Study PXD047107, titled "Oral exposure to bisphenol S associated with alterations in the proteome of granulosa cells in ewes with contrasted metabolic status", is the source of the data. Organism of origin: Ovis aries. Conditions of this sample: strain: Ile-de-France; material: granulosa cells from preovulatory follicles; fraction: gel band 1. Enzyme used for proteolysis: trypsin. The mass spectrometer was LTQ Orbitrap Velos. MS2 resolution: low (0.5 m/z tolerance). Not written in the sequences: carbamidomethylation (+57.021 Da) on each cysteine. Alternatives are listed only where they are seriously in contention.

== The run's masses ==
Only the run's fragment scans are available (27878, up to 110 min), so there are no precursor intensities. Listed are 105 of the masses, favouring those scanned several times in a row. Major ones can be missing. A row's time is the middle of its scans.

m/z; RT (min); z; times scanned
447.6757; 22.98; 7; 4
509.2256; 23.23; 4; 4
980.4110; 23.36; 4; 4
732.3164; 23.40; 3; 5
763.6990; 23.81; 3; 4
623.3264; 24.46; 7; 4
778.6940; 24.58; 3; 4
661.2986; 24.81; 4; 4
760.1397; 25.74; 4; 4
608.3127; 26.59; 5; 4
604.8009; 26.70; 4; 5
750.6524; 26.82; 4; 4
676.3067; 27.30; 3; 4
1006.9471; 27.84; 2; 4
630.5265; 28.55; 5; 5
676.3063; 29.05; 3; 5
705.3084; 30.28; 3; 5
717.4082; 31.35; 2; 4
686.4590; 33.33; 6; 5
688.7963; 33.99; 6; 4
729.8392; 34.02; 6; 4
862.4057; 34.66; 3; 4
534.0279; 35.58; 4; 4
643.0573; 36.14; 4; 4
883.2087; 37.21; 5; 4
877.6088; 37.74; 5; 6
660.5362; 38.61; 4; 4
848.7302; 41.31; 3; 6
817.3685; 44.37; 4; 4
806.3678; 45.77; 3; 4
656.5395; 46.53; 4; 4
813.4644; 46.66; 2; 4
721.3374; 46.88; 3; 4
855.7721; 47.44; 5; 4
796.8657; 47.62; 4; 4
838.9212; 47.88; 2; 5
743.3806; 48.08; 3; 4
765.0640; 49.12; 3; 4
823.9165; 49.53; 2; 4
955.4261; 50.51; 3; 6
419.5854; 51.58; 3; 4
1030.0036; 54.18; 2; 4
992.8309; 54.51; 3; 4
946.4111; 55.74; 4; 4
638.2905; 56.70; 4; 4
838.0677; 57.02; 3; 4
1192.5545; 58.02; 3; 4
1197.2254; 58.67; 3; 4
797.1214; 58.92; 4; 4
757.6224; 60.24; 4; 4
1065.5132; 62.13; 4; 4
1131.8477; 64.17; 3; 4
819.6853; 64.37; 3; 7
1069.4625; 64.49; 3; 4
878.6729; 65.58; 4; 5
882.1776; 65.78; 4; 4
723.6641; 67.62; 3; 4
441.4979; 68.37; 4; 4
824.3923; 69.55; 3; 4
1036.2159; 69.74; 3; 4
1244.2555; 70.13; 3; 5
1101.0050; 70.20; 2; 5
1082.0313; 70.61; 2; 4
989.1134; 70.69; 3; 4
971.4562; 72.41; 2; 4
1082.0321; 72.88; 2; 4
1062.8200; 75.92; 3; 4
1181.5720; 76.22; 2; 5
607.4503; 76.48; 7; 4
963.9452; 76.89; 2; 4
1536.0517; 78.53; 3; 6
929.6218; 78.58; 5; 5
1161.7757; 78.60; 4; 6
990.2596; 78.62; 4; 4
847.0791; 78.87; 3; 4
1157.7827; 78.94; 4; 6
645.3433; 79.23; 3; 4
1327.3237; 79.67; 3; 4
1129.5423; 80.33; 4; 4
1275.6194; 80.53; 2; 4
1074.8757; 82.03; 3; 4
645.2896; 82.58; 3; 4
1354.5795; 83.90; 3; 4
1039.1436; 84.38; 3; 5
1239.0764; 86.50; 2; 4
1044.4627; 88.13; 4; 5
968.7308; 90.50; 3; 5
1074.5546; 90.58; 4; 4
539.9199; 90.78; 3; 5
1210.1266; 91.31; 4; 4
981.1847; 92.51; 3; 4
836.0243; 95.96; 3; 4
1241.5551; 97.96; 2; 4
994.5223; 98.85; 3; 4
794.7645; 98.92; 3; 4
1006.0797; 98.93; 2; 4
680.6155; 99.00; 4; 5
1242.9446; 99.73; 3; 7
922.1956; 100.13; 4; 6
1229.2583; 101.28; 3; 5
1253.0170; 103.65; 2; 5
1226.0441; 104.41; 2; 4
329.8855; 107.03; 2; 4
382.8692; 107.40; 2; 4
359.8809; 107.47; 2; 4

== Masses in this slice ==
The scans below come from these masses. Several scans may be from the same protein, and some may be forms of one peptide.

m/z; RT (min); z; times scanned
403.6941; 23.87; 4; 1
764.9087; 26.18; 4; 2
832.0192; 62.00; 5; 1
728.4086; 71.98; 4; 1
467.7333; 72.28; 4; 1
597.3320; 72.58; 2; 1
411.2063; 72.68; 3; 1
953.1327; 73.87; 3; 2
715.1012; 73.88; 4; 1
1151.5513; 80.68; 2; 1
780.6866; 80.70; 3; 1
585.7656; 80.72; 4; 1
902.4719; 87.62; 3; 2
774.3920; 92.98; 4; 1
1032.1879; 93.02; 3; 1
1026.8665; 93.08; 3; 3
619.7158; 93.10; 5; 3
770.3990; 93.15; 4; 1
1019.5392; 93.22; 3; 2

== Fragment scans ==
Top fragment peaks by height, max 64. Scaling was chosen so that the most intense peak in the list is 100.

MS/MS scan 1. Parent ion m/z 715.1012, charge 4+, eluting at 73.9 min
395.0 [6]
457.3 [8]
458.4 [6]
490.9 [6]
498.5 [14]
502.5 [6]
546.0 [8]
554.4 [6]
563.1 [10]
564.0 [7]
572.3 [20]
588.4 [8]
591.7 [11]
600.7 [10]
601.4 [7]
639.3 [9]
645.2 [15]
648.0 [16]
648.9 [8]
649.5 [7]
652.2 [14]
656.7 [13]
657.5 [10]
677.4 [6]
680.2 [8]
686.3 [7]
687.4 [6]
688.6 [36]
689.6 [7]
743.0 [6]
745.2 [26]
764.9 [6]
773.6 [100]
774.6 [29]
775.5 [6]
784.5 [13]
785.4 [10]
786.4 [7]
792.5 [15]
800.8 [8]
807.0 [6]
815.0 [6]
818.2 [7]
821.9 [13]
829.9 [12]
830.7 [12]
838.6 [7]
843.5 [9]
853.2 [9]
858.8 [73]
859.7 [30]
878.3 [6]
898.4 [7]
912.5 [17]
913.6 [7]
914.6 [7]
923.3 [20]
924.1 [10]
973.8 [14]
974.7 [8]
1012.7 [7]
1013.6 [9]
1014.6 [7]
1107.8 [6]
Match: NWRDPDQTEGLGLSYLSSHIANVER [0.99]
Assignments: 588.4 y5 | 838.6 y7 | 1012.7 y9 | 645.2 y11^2 | 688.6 y12^2 | 745.2 y13^2 | 773.6 y14^2 | 829.9 y15^2 | 858.8 y16^2 | 923.3 y17^2 | 973.8 y18^2 | 457.3 b3 | 572.3 b4 | 784.5 b6 | 912.5 b7 | 1013.6 b8 | 600.7 b10^2 | 913.6 b7+i

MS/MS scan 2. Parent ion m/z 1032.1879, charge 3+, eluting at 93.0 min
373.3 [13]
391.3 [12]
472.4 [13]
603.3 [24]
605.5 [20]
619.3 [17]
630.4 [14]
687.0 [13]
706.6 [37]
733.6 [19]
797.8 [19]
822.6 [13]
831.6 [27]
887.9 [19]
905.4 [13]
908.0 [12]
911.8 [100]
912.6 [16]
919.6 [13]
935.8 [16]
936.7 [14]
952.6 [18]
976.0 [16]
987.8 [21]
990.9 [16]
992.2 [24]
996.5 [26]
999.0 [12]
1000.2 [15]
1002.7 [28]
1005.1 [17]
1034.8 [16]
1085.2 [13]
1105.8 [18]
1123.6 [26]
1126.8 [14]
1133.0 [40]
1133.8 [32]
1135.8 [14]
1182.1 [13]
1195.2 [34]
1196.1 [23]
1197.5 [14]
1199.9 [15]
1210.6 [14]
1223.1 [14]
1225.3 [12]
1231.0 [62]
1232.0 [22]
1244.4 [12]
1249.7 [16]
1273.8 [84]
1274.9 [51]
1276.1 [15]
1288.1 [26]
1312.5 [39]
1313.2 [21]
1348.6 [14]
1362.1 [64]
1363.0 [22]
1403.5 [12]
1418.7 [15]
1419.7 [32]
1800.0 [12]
Match: unassigned

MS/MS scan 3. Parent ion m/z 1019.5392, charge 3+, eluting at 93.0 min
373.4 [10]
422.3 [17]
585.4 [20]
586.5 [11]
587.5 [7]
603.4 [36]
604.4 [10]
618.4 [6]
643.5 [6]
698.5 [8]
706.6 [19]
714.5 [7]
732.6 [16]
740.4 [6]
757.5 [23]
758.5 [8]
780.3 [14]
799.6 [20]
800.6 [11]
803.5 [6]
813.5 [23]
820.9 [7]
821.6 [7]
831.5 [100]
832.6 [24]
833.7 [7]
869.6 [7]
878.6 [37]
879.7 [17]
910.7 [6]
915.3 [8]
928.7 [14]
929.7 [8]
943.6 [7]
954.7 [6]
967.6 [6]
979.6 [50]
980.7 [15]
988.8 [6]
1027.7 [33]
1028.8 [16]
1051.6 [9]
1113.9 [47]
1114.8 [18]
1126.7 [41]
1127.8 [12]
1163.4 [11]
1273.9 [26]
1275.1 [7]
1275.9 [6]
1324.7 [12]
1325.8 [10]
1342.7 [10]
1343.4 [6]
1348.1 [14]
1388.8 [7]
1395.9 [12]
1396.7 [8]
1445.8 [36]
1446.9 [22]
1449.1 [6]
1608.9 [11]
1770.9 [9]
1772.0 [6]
Match: VEKFDLVPVPPNLYGDFFTGDAYVILK [0.99]
Assignments: 373.4 y3 | 706.6 y6 | 878.6 y8 | 979.6 y9 | 1126.7 y10 | 1273.9 y11 | 1388.8 y12 | 1445.8 y13 | 1608.9 y14 | 1113.9 y20^2 | 1163.4 y21^2 | 732.6 b6 | 831.5 b7 | 928.7 b8 | 1027.7 b9 | 1449.1 b13 | 1342.7 b24^2 | 618.4 y5-NH3 | 813.5 b7-H2O | 910.7 b8-H2O | 832.6 b7+i | 879.7 y8+i | 929.7 b8+i | 980.7 y9+i | 1028.8 b9+i | 1127.8 y10+i | 1275.1 y11+i | 1446.9 y13+i

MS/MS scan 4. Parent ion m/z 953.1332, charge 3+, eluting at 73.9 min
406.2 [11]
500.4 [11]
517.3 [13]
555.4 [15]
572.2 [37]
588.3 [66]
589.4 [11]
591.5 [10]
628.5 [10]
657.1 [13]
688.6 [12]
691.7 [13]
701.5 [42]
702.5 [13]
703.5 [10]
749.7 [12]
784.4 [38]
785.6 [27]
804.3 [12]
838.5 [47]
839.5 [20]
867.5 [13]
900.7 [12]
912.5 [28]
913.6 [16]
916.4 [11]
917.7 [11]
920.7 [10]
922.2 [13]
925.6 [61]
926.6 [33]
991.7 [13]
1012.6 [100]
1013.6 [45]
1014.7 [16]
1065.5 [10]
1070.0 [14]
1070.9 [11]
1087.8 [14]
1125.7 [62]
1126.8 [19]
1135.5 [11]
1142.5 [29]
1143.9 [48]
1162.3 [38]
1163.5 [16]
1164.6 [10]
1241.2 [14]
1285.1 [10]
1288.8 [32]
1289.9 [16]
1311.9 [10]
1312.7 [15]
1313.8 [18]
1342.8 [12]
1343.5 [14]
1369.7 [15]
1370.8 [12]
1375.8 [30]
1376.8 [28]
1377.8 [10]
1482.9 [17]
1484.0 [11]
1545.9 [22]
The same neutral mass as scan 1, at another charge and at about the same time. The peaks in common include scan 1's b6, b7, y5, y7, y9 and y12^2.
Match: NWRDPDQTEGLGLSYLSSHIANVER [0.99]
Assignments: 517.3 y4 | 588.3 y5 | 701.5 y6 | 838.5 y7 | 925.6 y8 | 1012.6 y9 | 1125.7 y10 | 1288.8 y11 | 1375.8 y12 | 688.6 y12^2 | 1545.9 y14 | 1143.9 y21^2 | 784.4 b6 | 912.5 b7 | 1142.5 b9 | 1312.7 b11 | 657.1 b11^2 | 1369.7 b12 | 1482.9 b13 | 500.4 y4-NH3 | 555.4 b4-NH3 | 1162.3 b21-H2O^2 | 572.2 b4 or b9^2 | 589.4 y5+i | 702.5 y6+i | 839.5 y7+i | 913.6 b7+i | 926.6 y8+i | 1126.8 y10+i | 1289.9 y11+i | 1370.8 b12+i | 1376.8 y12+i | 1484.0 b13+i

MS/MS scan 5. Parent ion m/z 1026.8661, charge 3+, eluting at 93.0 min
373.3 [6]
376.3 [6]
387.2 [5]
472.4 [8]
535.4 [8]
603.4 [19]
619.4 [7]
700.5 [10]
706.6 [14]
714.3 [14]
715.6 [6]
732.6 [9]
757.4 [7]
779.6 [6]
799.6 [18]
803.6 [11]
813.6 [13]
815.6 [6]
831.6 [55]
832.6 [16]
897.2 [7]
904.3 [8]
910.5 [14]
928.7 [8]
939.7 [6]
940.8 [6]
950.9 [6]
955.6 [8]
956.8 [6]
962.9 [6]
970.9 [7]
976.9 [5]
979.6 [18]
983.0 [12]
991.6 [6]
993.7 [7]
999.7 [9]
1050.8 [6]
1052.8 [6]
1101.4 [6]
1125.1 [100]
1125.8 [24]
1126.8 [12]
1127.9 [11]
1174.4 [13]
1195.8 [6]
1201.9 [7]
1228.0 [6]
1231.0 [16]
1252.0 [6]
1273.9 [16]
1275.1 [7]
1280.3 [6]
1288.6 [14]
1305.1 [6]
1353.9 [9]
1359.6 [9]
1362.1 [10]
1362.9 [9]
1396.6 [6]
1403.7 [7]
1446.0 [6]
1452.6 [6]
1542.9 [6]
Relative to scan 3, the neutral mass is about 21.98 Da heavier. Shared peaks include scan 3's b6, b7, b8, y6, y9 and y11. Shifted by that mass, divided by the ion's charge: that scan's b24^2 to 1353.9, y21^2 to 1174.4.
Match: VEKFDLVPVPPNLYGDFFTGDAYVILK with a sodium ion in place of a proton (+21.982 Da); the site is not settled [0.90]
Assignments: 472.4 y4 | 706.6 y6 | 979.6 y9 | 1273.9 y11 | 1174.4 y21^2 | 1231.0 y22^2 | 1288.6 y23^2 | 1362.1 y24^2 | 619.4 b5 | 732.6 b6 | 831.6 b7 | 928.7 b8 | 1050.8 b18^2 | 1101.4 b19^2 | 1353.9 b24^2 | 715.6 b6-NH3 | 813.6 b7-H2O | 999.7 a9 | 803.6 y7-H2O or a7 | 832.6 b7+i

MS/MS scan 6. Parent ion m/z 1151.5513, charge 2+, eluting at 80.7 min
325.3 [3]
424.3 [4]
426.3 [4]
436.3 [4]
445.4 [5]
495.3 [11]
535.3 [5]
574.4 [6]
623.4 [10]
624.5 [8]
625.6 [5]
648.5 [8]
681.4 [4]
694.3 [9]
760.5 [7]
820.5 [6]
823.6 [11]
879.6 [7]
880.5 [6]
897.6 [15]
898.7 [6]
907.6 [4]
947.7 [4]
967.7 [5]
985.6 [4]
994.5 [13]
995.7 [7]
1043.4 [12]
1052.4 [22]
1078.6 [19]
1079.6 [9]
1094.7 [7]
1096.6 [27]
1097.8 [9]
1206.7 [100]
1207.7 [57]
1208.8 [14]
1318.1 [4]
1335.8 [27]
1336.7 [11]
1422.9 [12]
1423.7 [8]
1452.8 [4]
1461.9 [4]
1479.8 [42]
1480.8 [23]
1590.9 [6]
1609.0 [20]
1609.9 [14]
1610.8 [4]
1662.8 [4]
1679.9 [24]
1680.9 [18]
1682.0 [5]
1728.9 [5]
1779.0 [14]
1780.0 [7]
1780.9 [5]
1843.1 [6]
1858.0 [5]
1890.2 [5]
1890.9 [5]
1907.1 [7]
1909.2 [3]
Match: AQPVQVAEGSEPDSFWEALGGK [0.99]
Assignments: 445.4 y5 | 574.4 y6 | 760.5 y7 | 907.6 y8 | 994.5 y9 | 1206.7 y11 | 1335.8 y12 | 1422.9 y13 | 1479.8 y14 | 1609.0 y15 | 1679.9 y16 | 1779.0 y17 | 1907.1 y18 | 1052.4 y20^2 | 623.4 b6 | 694.3 b7 | 823.6 b8 | 967.7 b10 | 1096.6 b11 | 1728.9 b16 | 1858.0 b17 | 1461.9 y14-H2O | 1590.9 y15-H2O | 1662.8 y16-NH3 | 1043.4 y20-H2O^2 | 1078.6 b11-H2O | 995.7 y9+i | 1097.8 b11+i | 1207.7 y11+i | 1336.7 y12+i | 1423.7 y13+i | 1480.8 y14+i | 1609.9 y15+i | 1680.9 y16+i | 1780.0 y17+i

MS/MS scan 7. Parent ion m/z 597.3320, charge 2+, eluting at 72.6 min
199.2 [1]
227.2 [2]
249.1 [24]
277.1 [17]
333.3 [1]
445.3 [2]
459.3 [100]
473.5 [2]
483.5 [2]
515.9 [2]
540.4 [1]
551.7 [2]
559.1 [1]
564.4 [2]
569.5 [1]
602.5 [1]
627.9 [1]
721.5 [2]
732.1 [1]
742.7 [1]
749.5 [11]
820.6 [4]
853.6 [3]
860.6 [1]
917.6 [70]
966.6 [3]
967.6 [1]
Match: YLPAFENVLK [0.99]
Assignments: 473.5 y4 | 749.5 y6 | 820.6 y7 | 917.6 y8 | 459.3 y8^2 | 445.3 b4 | 249.1 a2

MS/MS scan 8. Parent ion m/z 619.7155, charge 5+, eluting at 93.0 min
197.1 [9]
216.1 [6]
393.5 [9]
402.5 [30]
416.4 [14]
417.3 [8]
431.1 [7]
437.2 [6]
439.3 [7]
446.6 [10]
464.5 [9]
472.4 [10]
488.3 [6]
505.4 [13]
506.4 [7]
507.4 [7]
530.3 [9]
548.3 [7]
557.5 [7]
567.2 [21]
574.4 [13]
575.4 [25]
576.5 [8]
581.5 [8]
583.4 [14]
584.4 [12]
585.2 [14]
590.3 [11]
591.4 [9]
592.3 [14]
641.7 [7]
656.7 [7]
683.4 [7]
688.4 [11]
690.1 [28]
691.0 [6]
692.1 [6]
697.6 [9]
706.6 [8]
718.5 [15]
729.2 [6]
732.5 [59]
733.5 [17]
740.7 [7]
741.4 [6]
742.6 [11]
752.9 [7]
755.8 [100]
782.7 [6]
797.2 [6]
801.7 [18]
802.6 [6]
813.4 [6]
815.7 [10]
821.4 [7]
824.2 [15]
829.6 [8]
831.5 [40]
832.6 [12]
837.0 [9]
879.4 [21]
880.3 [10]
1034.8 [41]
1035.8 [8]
Match: VEKFDLVPVPPNLYGDFFTGDAYVILK plus a calcium ion in place of two protons (+37.947 Da), site not determined [0.40]; alternatively other [0.60]
Assignments: 472.4 y4 | 706.6 y6 | 821.4 y7 | 742.6 y13^2 | 824.2 y14^2 | 1034.8 y18^2 | 732.5 b6 | 831.5 b7 | 416.4 b7^2 | 688.4 y6-H2O | 733.5 b6+i | 832.6 b7+i

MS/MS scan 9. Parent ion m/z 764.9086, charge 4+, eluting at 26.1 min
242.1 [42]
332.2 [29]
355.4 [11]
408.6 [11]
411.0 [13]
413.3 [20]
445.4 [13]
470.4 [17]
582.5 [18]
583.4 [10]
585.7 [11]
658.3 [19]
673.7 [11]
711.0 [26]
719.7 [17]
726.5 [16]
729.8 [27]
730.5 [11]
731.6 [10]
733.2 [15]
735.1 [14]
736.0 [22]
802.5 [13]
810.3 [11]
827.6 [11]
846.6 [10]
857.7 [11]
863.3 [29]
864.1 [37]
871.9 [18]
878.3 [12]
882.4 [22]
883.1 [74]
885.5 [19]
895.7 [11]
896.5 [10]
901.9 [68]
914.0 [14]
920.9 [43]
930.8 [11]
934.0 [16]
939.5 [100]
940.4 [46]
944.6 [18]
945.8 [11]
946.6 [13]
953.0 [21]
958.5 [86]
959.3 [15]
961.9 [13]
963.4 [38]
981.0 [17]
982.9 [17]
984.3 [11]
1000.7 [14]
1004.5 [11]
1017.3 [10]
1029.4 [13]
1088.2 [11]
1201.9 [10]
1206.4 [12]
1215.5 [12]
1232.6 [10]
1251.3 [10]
Match: unassigned

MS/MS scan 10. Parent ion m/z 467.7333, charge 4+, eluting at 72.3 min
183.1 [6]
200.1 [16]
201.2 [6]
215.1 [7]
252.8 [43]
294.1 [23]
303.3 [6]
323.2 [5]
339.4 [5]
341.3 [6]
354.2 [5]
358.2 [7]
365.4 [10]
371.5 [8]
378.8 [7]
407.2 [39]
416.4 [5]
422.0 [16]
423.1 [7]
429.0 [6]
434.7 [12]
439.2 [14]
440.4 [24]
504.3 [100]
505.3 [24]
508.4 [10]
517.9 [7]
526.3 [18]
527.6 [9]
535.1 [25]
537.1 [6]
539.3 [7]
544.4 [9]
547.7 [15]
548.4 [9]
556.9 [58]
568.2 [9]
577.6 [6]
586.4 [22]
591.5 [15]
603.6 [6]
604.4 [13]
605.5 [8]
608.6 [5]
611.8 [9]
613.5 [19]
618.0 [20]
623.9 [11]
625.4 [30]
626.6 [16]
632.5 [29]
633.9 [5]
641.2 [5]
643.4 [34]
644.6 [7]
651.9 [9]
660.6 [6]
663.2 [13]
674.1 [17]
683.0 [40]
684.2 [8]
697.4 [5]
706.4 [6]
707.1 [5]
Match: QTQVSVLPEGGETPLFK, carrying a calcium ion in place of two protons (+37.947 Da) at an undetermined site [0.90]
Assignments: 294.1 y2 | 407.2 y3 | 504.3 y4 | 252.8 y4^2 | 508.4 y9^2 | 556.9 y10^2 | 613.5 y11^2 | 663.2 y12^2 | 706.4 y13^2 | 358.2 b3 | 544.4 b5 | 643.4 b6 | 539.3 b10^2 | 632.5 b12^2 | 683.0 b13^2 | 439.2 b4-H2O | 526.3 b5-H2O | 625.4 b6-H2O | 505.3 y4+i | 626.6 b6-H2O+i

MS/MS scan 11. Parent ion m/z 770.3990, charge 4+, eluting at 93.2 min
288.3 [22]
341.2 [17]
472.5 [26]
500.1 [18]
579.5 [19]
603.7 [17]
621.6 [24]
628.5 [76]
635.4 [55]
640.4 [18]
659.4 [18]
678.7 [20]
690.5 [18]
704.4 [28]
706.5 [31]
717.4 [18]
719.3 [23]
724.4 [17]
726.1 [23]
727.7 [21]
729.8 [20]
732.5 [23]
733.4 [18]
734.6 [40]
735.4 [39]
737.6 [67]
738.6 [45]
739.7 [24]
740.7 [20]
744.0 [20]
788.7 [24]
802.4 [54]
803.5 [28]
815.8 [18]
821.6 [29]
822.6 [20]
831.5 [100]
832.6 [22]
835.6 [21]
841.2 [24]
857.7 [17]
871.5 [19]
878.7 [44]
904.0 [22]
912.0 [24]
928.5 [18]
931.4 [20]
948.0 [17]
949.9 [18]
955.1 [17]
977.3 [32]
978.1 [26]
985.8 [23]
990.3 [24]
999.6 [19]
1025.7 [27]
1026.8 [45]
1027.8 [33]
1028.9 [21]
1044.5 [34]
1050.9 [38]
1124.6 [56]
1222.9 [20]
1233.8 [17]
Same neutral mass as scan 5, in a different charge state and at about the same time. Recurring here: scan 5's b6, b7, b8, b18^2, y4 and y6.
Match: VEKFDLVPVPPNLYGDFFTGDAYVILK + a sodium ion in place of a proton (+21.982 Da) (site open) [0.90]
Assignments: 472.5 y4 | 635.4 y5 | 706.5 y6 | 821.6 y7 | 878.7 y8 | 734.6 y13^2 | 1026.8 y18^2 | 732.5 b6 | 831.5 b7 | 928.5 b8 | 977.3 b17^2 | 1050.9 b18^2 | 1222.9 b22^2 | 704.4 a6 | 1124.6 y20^2 or b10 | 822.6 y7+i | 832.6 b7+i

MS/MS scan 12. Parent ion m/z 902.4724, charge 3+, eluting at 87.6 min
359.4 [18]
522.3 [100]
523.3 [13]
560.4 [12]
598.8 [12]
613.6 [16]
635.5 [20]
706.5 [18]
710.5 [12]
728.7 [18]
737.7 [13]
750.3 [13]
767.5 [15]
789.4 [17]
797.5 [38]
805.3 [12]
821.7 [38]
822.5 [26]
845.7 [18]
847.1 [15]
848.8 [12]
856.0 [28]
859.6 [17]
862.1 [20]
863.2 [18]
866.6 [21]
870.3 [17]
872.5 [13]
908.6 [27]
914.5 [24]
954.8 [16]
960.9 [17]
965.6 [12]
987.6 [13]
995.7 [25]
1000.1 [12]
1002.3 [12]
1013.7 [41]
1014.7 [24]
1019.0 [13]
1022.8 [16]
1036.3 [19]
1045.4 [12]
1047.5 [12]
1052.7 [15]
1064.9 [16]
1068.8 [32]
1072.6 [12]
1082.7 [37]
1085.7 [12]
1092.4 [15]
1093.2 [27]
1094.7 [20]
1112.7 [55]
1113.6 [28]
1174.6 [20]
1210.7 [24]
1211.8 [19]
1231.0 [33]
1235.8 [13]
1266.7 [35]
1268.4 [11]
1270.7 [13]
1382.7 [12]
Match: VSPETVDSVVVGNVLQSSSDAIYLAR [0.99]
Assignments: 359.4 y3 | 522.3 y4 | 635.5 y5 | 706.5 y6 | 821.7 y7 | 908.6 y8 | 1082.7 y10 | 1210.7 y11 | 797.5 y15^2 | 914.5 b9 | 1013.7 b10 | 1112.7 b11 | 1382.7 b14 | 856.0 b17^2 | 1036.3 b21^2 | 1231.0 b24^2 | 710.5 b7-H2O | 1094.7 b11-H2O | 847.1 y16^2 or b17-H2O^2 | 523.3 y4+i | 822.5 y7+i | 1014.7 b10+i | 1113.6 b11+i

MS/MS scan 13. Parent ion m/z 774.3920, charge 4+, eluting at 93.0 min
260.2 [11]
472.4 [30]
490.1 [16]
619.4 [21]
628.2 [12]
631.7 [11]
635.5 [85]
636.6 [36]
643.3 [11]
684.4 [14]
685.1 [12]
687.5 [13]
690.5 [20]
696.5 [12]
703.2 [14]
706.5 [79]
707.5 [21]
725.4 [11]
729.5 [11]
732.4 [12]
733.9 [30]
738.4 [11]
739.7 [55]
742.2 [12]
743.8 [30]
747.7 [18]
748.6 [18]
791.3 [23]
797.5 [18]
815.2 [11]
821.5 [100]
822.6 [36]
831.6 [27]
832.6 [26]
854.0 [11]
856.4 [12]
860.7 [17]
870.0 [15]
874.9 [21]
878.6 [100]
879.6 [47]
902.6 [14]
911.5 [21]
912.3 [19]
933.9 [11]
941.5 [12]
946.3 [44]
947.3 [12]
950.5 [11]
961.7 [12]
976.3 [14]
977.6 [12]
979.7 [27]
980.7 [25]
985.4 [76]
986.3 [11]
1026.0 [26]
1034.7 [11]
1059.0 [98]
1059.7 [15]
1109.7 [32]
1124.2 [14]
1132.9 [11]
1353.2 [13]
Match: no confident match

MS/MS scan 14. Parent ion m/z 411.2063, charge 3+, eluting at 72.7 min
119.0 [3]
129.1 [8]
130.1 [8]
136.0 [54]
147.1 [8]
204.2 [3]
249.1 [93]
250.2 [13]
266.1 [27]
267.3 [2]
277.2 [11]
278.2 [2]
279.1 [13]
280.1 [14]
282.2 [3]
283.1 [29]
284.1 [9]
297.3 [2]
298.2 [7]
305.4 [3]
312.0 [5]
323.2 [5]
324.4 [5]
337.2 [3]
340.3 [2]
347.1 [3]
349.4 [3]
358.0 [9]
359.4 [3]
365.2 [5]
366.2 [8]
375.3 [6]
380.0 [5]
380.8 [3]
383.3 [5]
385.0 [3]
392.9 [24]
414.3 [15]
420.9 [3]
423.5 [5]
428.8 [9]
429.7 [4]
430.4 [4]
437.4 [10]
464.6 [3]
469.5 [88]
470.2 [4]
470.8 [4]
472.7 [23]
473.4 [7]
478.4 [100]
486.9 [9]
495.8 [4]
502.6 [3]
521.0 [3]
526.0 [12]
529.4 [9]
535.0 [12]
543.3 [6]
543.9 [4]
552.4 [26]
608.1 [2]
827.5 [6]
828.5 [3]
Match: YLPAFENVLK plus a calcium ion in place of two protons (+37.947 Da), site not determined [0.90]
Assignments: 147.1 y1 | 359.4 y3 | 473.4 y4 | 478.4 y8^2 | 535.0 y9^2 | 277.2 b2 | 437.4 b7^2 | 486.9 b8^2 | 130.1 y1-NH3 | 469.5 y8-H2O^2 | 249.1 a2 | 136.0 Y immonium

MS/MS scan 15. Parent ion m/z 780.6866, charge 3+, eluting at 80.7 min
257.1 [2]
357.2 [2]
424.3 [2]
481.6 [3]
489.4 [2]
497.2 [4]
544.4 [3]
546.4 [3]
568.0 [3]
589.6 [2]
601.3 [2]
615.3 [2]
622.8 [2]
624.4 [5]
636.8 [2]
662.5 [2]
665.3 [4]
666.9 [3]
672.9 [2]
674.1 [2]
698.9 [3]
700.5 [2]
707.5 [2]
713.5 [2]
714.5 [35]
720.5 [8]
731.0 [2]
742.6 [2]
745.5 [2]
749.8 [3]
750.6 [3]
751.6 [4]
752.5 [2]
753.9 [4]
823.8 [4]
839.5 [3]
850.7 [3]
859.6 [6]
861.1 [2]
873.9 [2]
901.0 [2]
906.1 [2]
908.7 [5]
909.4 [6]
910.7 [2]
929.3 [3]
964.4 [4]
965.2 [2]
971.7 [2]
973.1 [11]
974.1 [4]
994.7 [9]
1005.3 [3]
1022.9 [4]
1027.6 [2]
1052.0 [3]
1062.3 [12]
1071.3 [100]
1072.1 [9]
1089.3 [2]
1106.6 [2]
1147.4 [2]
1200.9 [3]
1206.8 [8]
Match: none found

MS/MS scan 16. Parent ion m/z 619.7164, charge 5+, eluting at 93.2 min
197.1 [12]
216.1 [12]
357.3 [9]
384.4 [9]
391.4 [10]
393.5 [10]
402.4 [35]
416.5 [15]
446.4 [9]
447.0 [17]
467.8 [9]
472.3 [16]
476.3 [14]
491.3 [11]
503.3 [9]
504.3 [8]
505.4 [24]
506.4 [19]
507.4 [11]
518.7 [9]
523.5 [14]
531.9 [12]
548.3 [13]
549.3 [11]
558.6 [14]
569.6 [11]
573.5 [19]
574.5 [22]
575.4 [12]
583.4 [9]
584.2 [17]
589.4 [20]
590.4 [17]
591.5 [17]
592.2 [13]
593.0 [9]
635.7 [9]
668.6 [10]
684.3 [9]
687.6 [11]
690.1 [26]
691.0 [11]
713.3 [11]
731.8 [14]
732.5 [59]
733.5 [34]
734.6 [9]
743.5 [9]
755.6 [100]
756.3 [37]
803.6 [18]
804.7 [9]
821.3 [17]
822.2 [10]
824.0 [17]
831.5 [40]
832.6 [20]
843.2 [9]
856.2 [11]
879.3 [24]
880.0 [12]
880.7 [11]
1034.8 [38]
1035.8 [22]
Match: VEKFDLVPVPPNLYGDFFTGDAYVILK with a calcium ion in place of two protons (+37.947 Da); the site is not settled [0.40]; alternatively other [0.60]
Assignments: 472.3 y4 | 824.0 y14^2 | 880.7 y15^2 | 1034.8 y18^2 | 357.3 b3 | 732.5 b6 | 831.5 b7 | 416.5 b7^2 | 668.6 b12^2 | 733.5 b6+i | 832.6 b7+i

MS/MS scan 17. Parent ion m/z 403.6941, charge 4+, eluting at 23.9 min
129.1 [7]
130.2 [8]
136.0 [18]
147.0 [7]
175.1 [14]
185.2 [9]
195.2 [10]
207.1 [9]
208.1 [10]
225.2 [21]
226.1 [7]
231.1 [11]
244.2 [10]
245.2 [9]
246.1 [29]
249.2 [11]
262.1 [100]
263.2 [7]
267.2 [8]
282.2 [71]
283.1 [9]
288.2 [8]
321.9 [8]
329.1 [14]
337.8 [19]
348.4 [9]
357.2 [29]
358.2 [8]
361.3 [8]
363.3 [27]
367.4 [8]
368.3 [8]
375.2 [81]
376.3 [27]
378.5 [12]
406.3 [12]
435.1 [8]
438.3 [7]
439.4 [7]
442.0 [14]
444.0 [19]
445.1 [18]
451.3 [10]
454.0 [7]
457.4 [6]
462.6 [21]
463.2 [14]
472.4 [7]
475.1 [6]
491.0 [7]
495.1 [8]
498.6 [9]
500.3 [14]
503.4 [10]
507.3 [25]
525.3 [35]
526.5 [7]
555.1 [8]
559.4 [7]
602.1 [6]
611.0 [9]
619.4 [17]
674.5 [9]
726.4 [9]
Match: unidentified

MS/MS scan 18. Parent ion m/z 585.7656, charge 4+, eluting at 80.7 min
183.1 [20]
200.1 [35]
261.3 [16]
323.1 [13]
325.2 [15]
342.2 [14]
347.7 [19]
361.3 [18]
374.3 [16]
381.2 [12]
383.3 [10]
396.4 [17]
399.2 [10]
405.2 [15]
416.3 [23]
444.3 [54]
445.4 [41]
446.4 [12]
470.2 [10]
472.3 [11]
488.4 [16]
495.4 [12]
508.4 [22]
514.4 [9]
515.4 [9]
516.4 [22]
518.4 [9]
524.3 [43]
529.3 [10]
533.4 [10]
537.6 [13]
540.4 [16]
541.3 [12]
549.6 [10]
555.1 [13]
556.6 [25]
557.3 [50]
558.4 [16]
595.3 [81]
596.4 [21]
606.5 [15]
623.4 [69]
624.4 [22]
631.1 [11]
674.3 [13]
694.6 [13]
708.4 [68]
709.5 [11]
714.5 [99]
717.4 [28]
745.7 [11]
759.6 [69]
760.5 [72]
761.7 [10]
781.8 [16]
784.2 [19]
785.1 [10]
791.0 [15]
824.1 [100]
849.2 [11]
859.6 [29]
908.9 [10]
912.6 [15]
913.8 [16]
Relative to scan 6, this peptide measures about 37.95 Da heavier. The peaks in common include that scan's b6, y5 and y7.
Match: AQPVQVAEGSEPDSFWEALGGK and a calcium ion in place of two protons (+37.947 Da), position not fixed by the fragments [0.90]
Assignments: 261.3 y3 | 374.3 y4 | 445.4 y5 | 760.5 y7 | 759.6 y14^2 | 824.1 y15^2 | 859.6 y16^2 | 908.9 y17^2 | 200.1 b2 | 396.4 b4 | 524.3 b5 | 623.4 b6 | 717.4 b14^2 | 791.0 b15^2 | 557.3 y6-NH3 | 183.1 b2-NH3 | 708.4 b14-H2O^2 | 446.4 y5+i | 558.4 y6-NH3+i | 624.4 b6+i | 761.7 y7+i

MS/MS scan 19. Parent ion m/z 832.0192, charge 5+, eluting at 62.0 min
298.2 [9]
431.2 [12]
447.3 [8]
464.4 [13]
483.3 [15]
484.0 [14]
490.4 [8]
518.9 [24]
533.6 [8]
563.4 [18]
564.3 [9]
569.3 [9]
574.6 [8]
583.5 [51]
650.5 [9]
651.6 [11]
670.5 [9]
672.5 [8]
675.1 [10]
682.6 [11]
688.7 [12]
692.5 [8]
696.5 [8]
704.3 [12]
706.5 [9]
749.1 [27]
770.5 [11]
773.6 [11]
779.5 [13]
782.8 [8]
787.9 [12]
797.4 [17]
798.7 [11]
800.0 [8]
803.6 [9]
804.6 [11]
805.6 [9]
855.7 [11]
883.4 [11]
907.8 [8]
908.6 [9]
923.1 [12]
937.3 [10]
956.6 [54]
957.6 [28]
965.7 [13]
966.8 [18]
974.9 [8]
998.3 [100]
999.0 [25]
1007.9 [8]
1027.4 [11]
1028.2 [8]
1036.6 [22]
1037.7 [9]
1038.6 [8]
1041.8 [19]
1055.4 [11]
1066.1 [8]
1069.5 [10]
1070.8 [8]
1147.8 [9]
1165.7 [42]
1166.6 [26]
Match: ARVHVSEEGAEPEAMLEVLGPKPALPAGTEDTAKEDAANR [0.90]
Assignments: 431.2 y4 | 803.6 y7 | 773.6 y15^2 | 1055.4 y21^2 | 998.3 y29^3 | 464.4 b4 | 563.4 b5 | 650.5 b6 | 779.5 b7 | 908.6 b8 | 483.3 b9^2 | 1036.6 b10 | 518.9 b10^2 | 583.5 b11^2 | 696.5 b13^2 | 797.4 b15^2 | 447.3 b4-NH3 | 1165.7 b11 or b22^2 | 1037.7 b10+i

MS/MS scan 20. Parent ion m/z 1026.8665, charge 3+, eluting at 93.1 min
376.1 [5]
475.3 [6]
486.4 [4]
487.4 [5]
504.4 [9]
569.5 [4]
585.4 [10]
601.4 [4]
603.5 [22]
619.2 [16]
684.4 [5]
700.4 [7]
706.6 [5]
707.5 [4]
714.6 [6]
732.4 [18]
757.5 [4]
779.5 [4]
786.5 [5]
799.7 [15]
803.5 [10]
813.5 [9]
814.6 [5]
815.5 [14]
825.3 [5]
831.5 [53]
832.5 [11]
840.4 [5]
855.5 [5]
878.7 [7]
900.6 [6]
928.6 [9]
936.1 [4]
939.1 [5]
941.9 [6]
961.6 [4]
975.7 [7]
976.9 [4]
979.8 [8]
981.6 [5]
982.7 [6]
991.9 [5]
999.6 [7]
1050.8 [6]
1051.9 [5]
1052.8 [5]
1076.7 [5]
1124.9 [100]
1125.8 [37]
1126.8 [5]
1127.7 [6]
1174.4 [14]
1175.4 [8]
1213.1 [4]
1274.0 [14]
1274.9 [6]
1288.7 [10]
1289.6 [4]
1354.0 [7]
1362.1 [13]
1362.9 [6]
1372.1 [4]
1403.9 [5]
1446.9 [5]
The same precursor as scan 5 and at about the same time. Recurring here: that scan's b7, b8, b18^2, y6, y9, y11, y21^2 and y24^2.
Match: VEKFDLVPVPPNLYGDFFTGDAYVILK + a sodium ion in place of a proton (+21.982 Da) (site open) [0.90]
Assignments: 706.6 y6 | 878.7 y8 | 979.8 y9 | 1274.0 y11 | 1174.4 y21^2 | 1362.1 y24^2 | 504.4 b4 | 619.2 b5 | 732.4 b6 | 831.5 b7 | 928.6 b8 | 1050.8 b18^2 | 961.6 y9-H2O | 486.4 b4-H2O | 487.4 b4-NH3 | 601.4 b5-H2O | 714.6 b6-H2O | 813.5 b7-H2O | 803.5 y7-H2O or a7 | 1124.9 y20^2 or b10 | 832.5 b7+i | 1274.9 y11+i

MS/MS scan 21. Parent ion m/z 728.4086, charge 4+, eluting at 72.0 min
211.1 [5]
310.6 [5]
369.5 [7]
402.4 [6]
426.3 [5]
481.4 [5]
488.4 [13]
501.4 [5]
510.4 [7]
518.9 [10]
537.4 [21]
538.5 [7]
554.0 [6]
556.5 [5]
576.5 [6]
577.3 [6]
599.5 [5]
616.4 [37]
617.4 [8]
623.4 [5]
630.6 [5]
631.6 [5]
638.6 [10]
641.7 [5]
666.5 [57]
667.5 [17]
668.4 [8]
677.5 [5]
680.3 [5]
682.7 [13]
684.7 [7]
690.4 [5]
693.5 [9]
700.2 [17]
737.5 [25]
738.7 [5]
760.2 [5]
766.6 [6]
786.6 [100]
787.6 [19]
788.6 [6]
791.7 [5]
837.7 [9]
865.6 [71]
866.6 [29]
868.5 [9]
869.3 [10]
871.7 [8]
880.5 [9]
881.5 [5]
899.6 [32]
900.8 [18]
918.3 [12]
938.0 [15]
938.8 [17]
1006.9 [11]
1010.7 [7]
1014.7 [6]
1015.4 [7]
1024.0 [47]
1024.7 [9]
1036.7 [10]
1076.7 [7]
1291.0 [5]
Match: ARPLVEAQPNVDKLVEDHLAVQSLIR [0.99]
Assignments: 488.4 y4 | 616.4 y5 | 786.6 y7 | 899.6 y8 | 1036.7 y9 | 518.9 y9^2 | 576.5 y10^2 | 690.4 y12^2 | 868.5 y15^2 | 918.3 y16^2 | 1024.0 y18^2 | 537.4 b5 | 666.5 b6 | 737.5 b7 | 369.5 b7^2 | 865.6 b8 | 1076.7 b10 | 766.6 b14^2 | 880.5 b16^2 | 938.0 b17^2 | 1006.9 b18^2 | 599.5 y5-NH3 | 1014.7 y18-H2O^2 | 871.7 b16-H2O^2 | 538.5 b5+i | 617.4 y5+i | 667.5 b6+i | 787.6 y7+i | 866.6 b8+i

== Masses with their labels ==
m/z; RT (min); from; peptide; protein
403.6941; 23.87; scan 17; no label; -
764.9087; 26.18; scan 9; no label; -
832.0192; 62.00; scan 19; ARVHVSEEGAEPEAMLEVLGPKPALPAGTEDTAKEDAANR; GSN
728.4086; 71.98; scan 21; ARPLVEAQPNVDKLVEDHLAVQSLIR; OGDH
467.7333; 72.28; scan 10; QTQVSVLPEGGETPLFK, carrying a calcium ion in place of two protons (+37.947 Da) at an undetermined site; GSN
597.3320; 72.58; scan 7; YLPAFENVLK; Glutathione S-transferase (A0A6P7D5Q5)
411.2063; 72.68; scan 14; YLPAFENVLK with a calcium ion in place of two protons (+37.947 Da); the site is not settled; Glutathione S-transferase (A0A6P7D5Q5)
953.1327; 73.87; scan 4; NWRDPDQTEGLGLSYLSSHIANVER; GSN
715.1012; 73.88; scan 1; NWRDPDQTEGLGLSYLSSHIANVER; GSN
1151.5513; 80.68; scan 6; AQPVQVAEGSEPDSFWEALGGK; GSN
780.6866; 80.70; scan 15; no label; -
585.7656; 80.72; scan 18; AQPVQVAEGSEPDSFWEALGGK with a calcium ion in place of two protons (+37.947 Da) (unlocalised); GSN
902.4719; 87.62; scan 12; VSPETVDSVVVGNVLQSSSDAIYLAR; 3-ketoacyl-CoA thiolase, mitochondrial (A0A835ZP72)
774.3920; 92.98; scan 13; no label; -
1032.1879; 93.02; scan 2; no label; -
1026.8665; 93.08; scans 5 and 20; VEKFDLVPVPPNLYGDFFTGDAYVILK and a sodium ion in place of a proton (+21.982 Da), position not fixed by the fragments; GSN
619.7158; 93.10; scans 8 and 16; VEKFDLVPVPPNLYGDFFTGDAYVILK with a calcium ion in place of two protons (+37.947 Da); the site is not settled (only a guess); GSN, if the peptide is right
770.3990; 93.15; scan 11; VEKFDLVPVPPNLYGDFFTGDAYVILK plus a sodium ion in place of a proton (+21.982 Da), site not determined; GSN
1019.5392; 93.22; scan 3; VEKFDLVPVPPNLYGDFFTGDAYVILK; GSN

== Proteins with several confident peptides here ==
- Scans 1, 3, 4, 5, 6, 10, 11, 18, 19 and 20: 5 peptides of Gelsolin (GSN, A0AC11AS51). These scans cover residues 164-190, 347-386, 465-481, 486-510 and 718-739 of its 873 residues. Scans 8 and 16 may belong here too.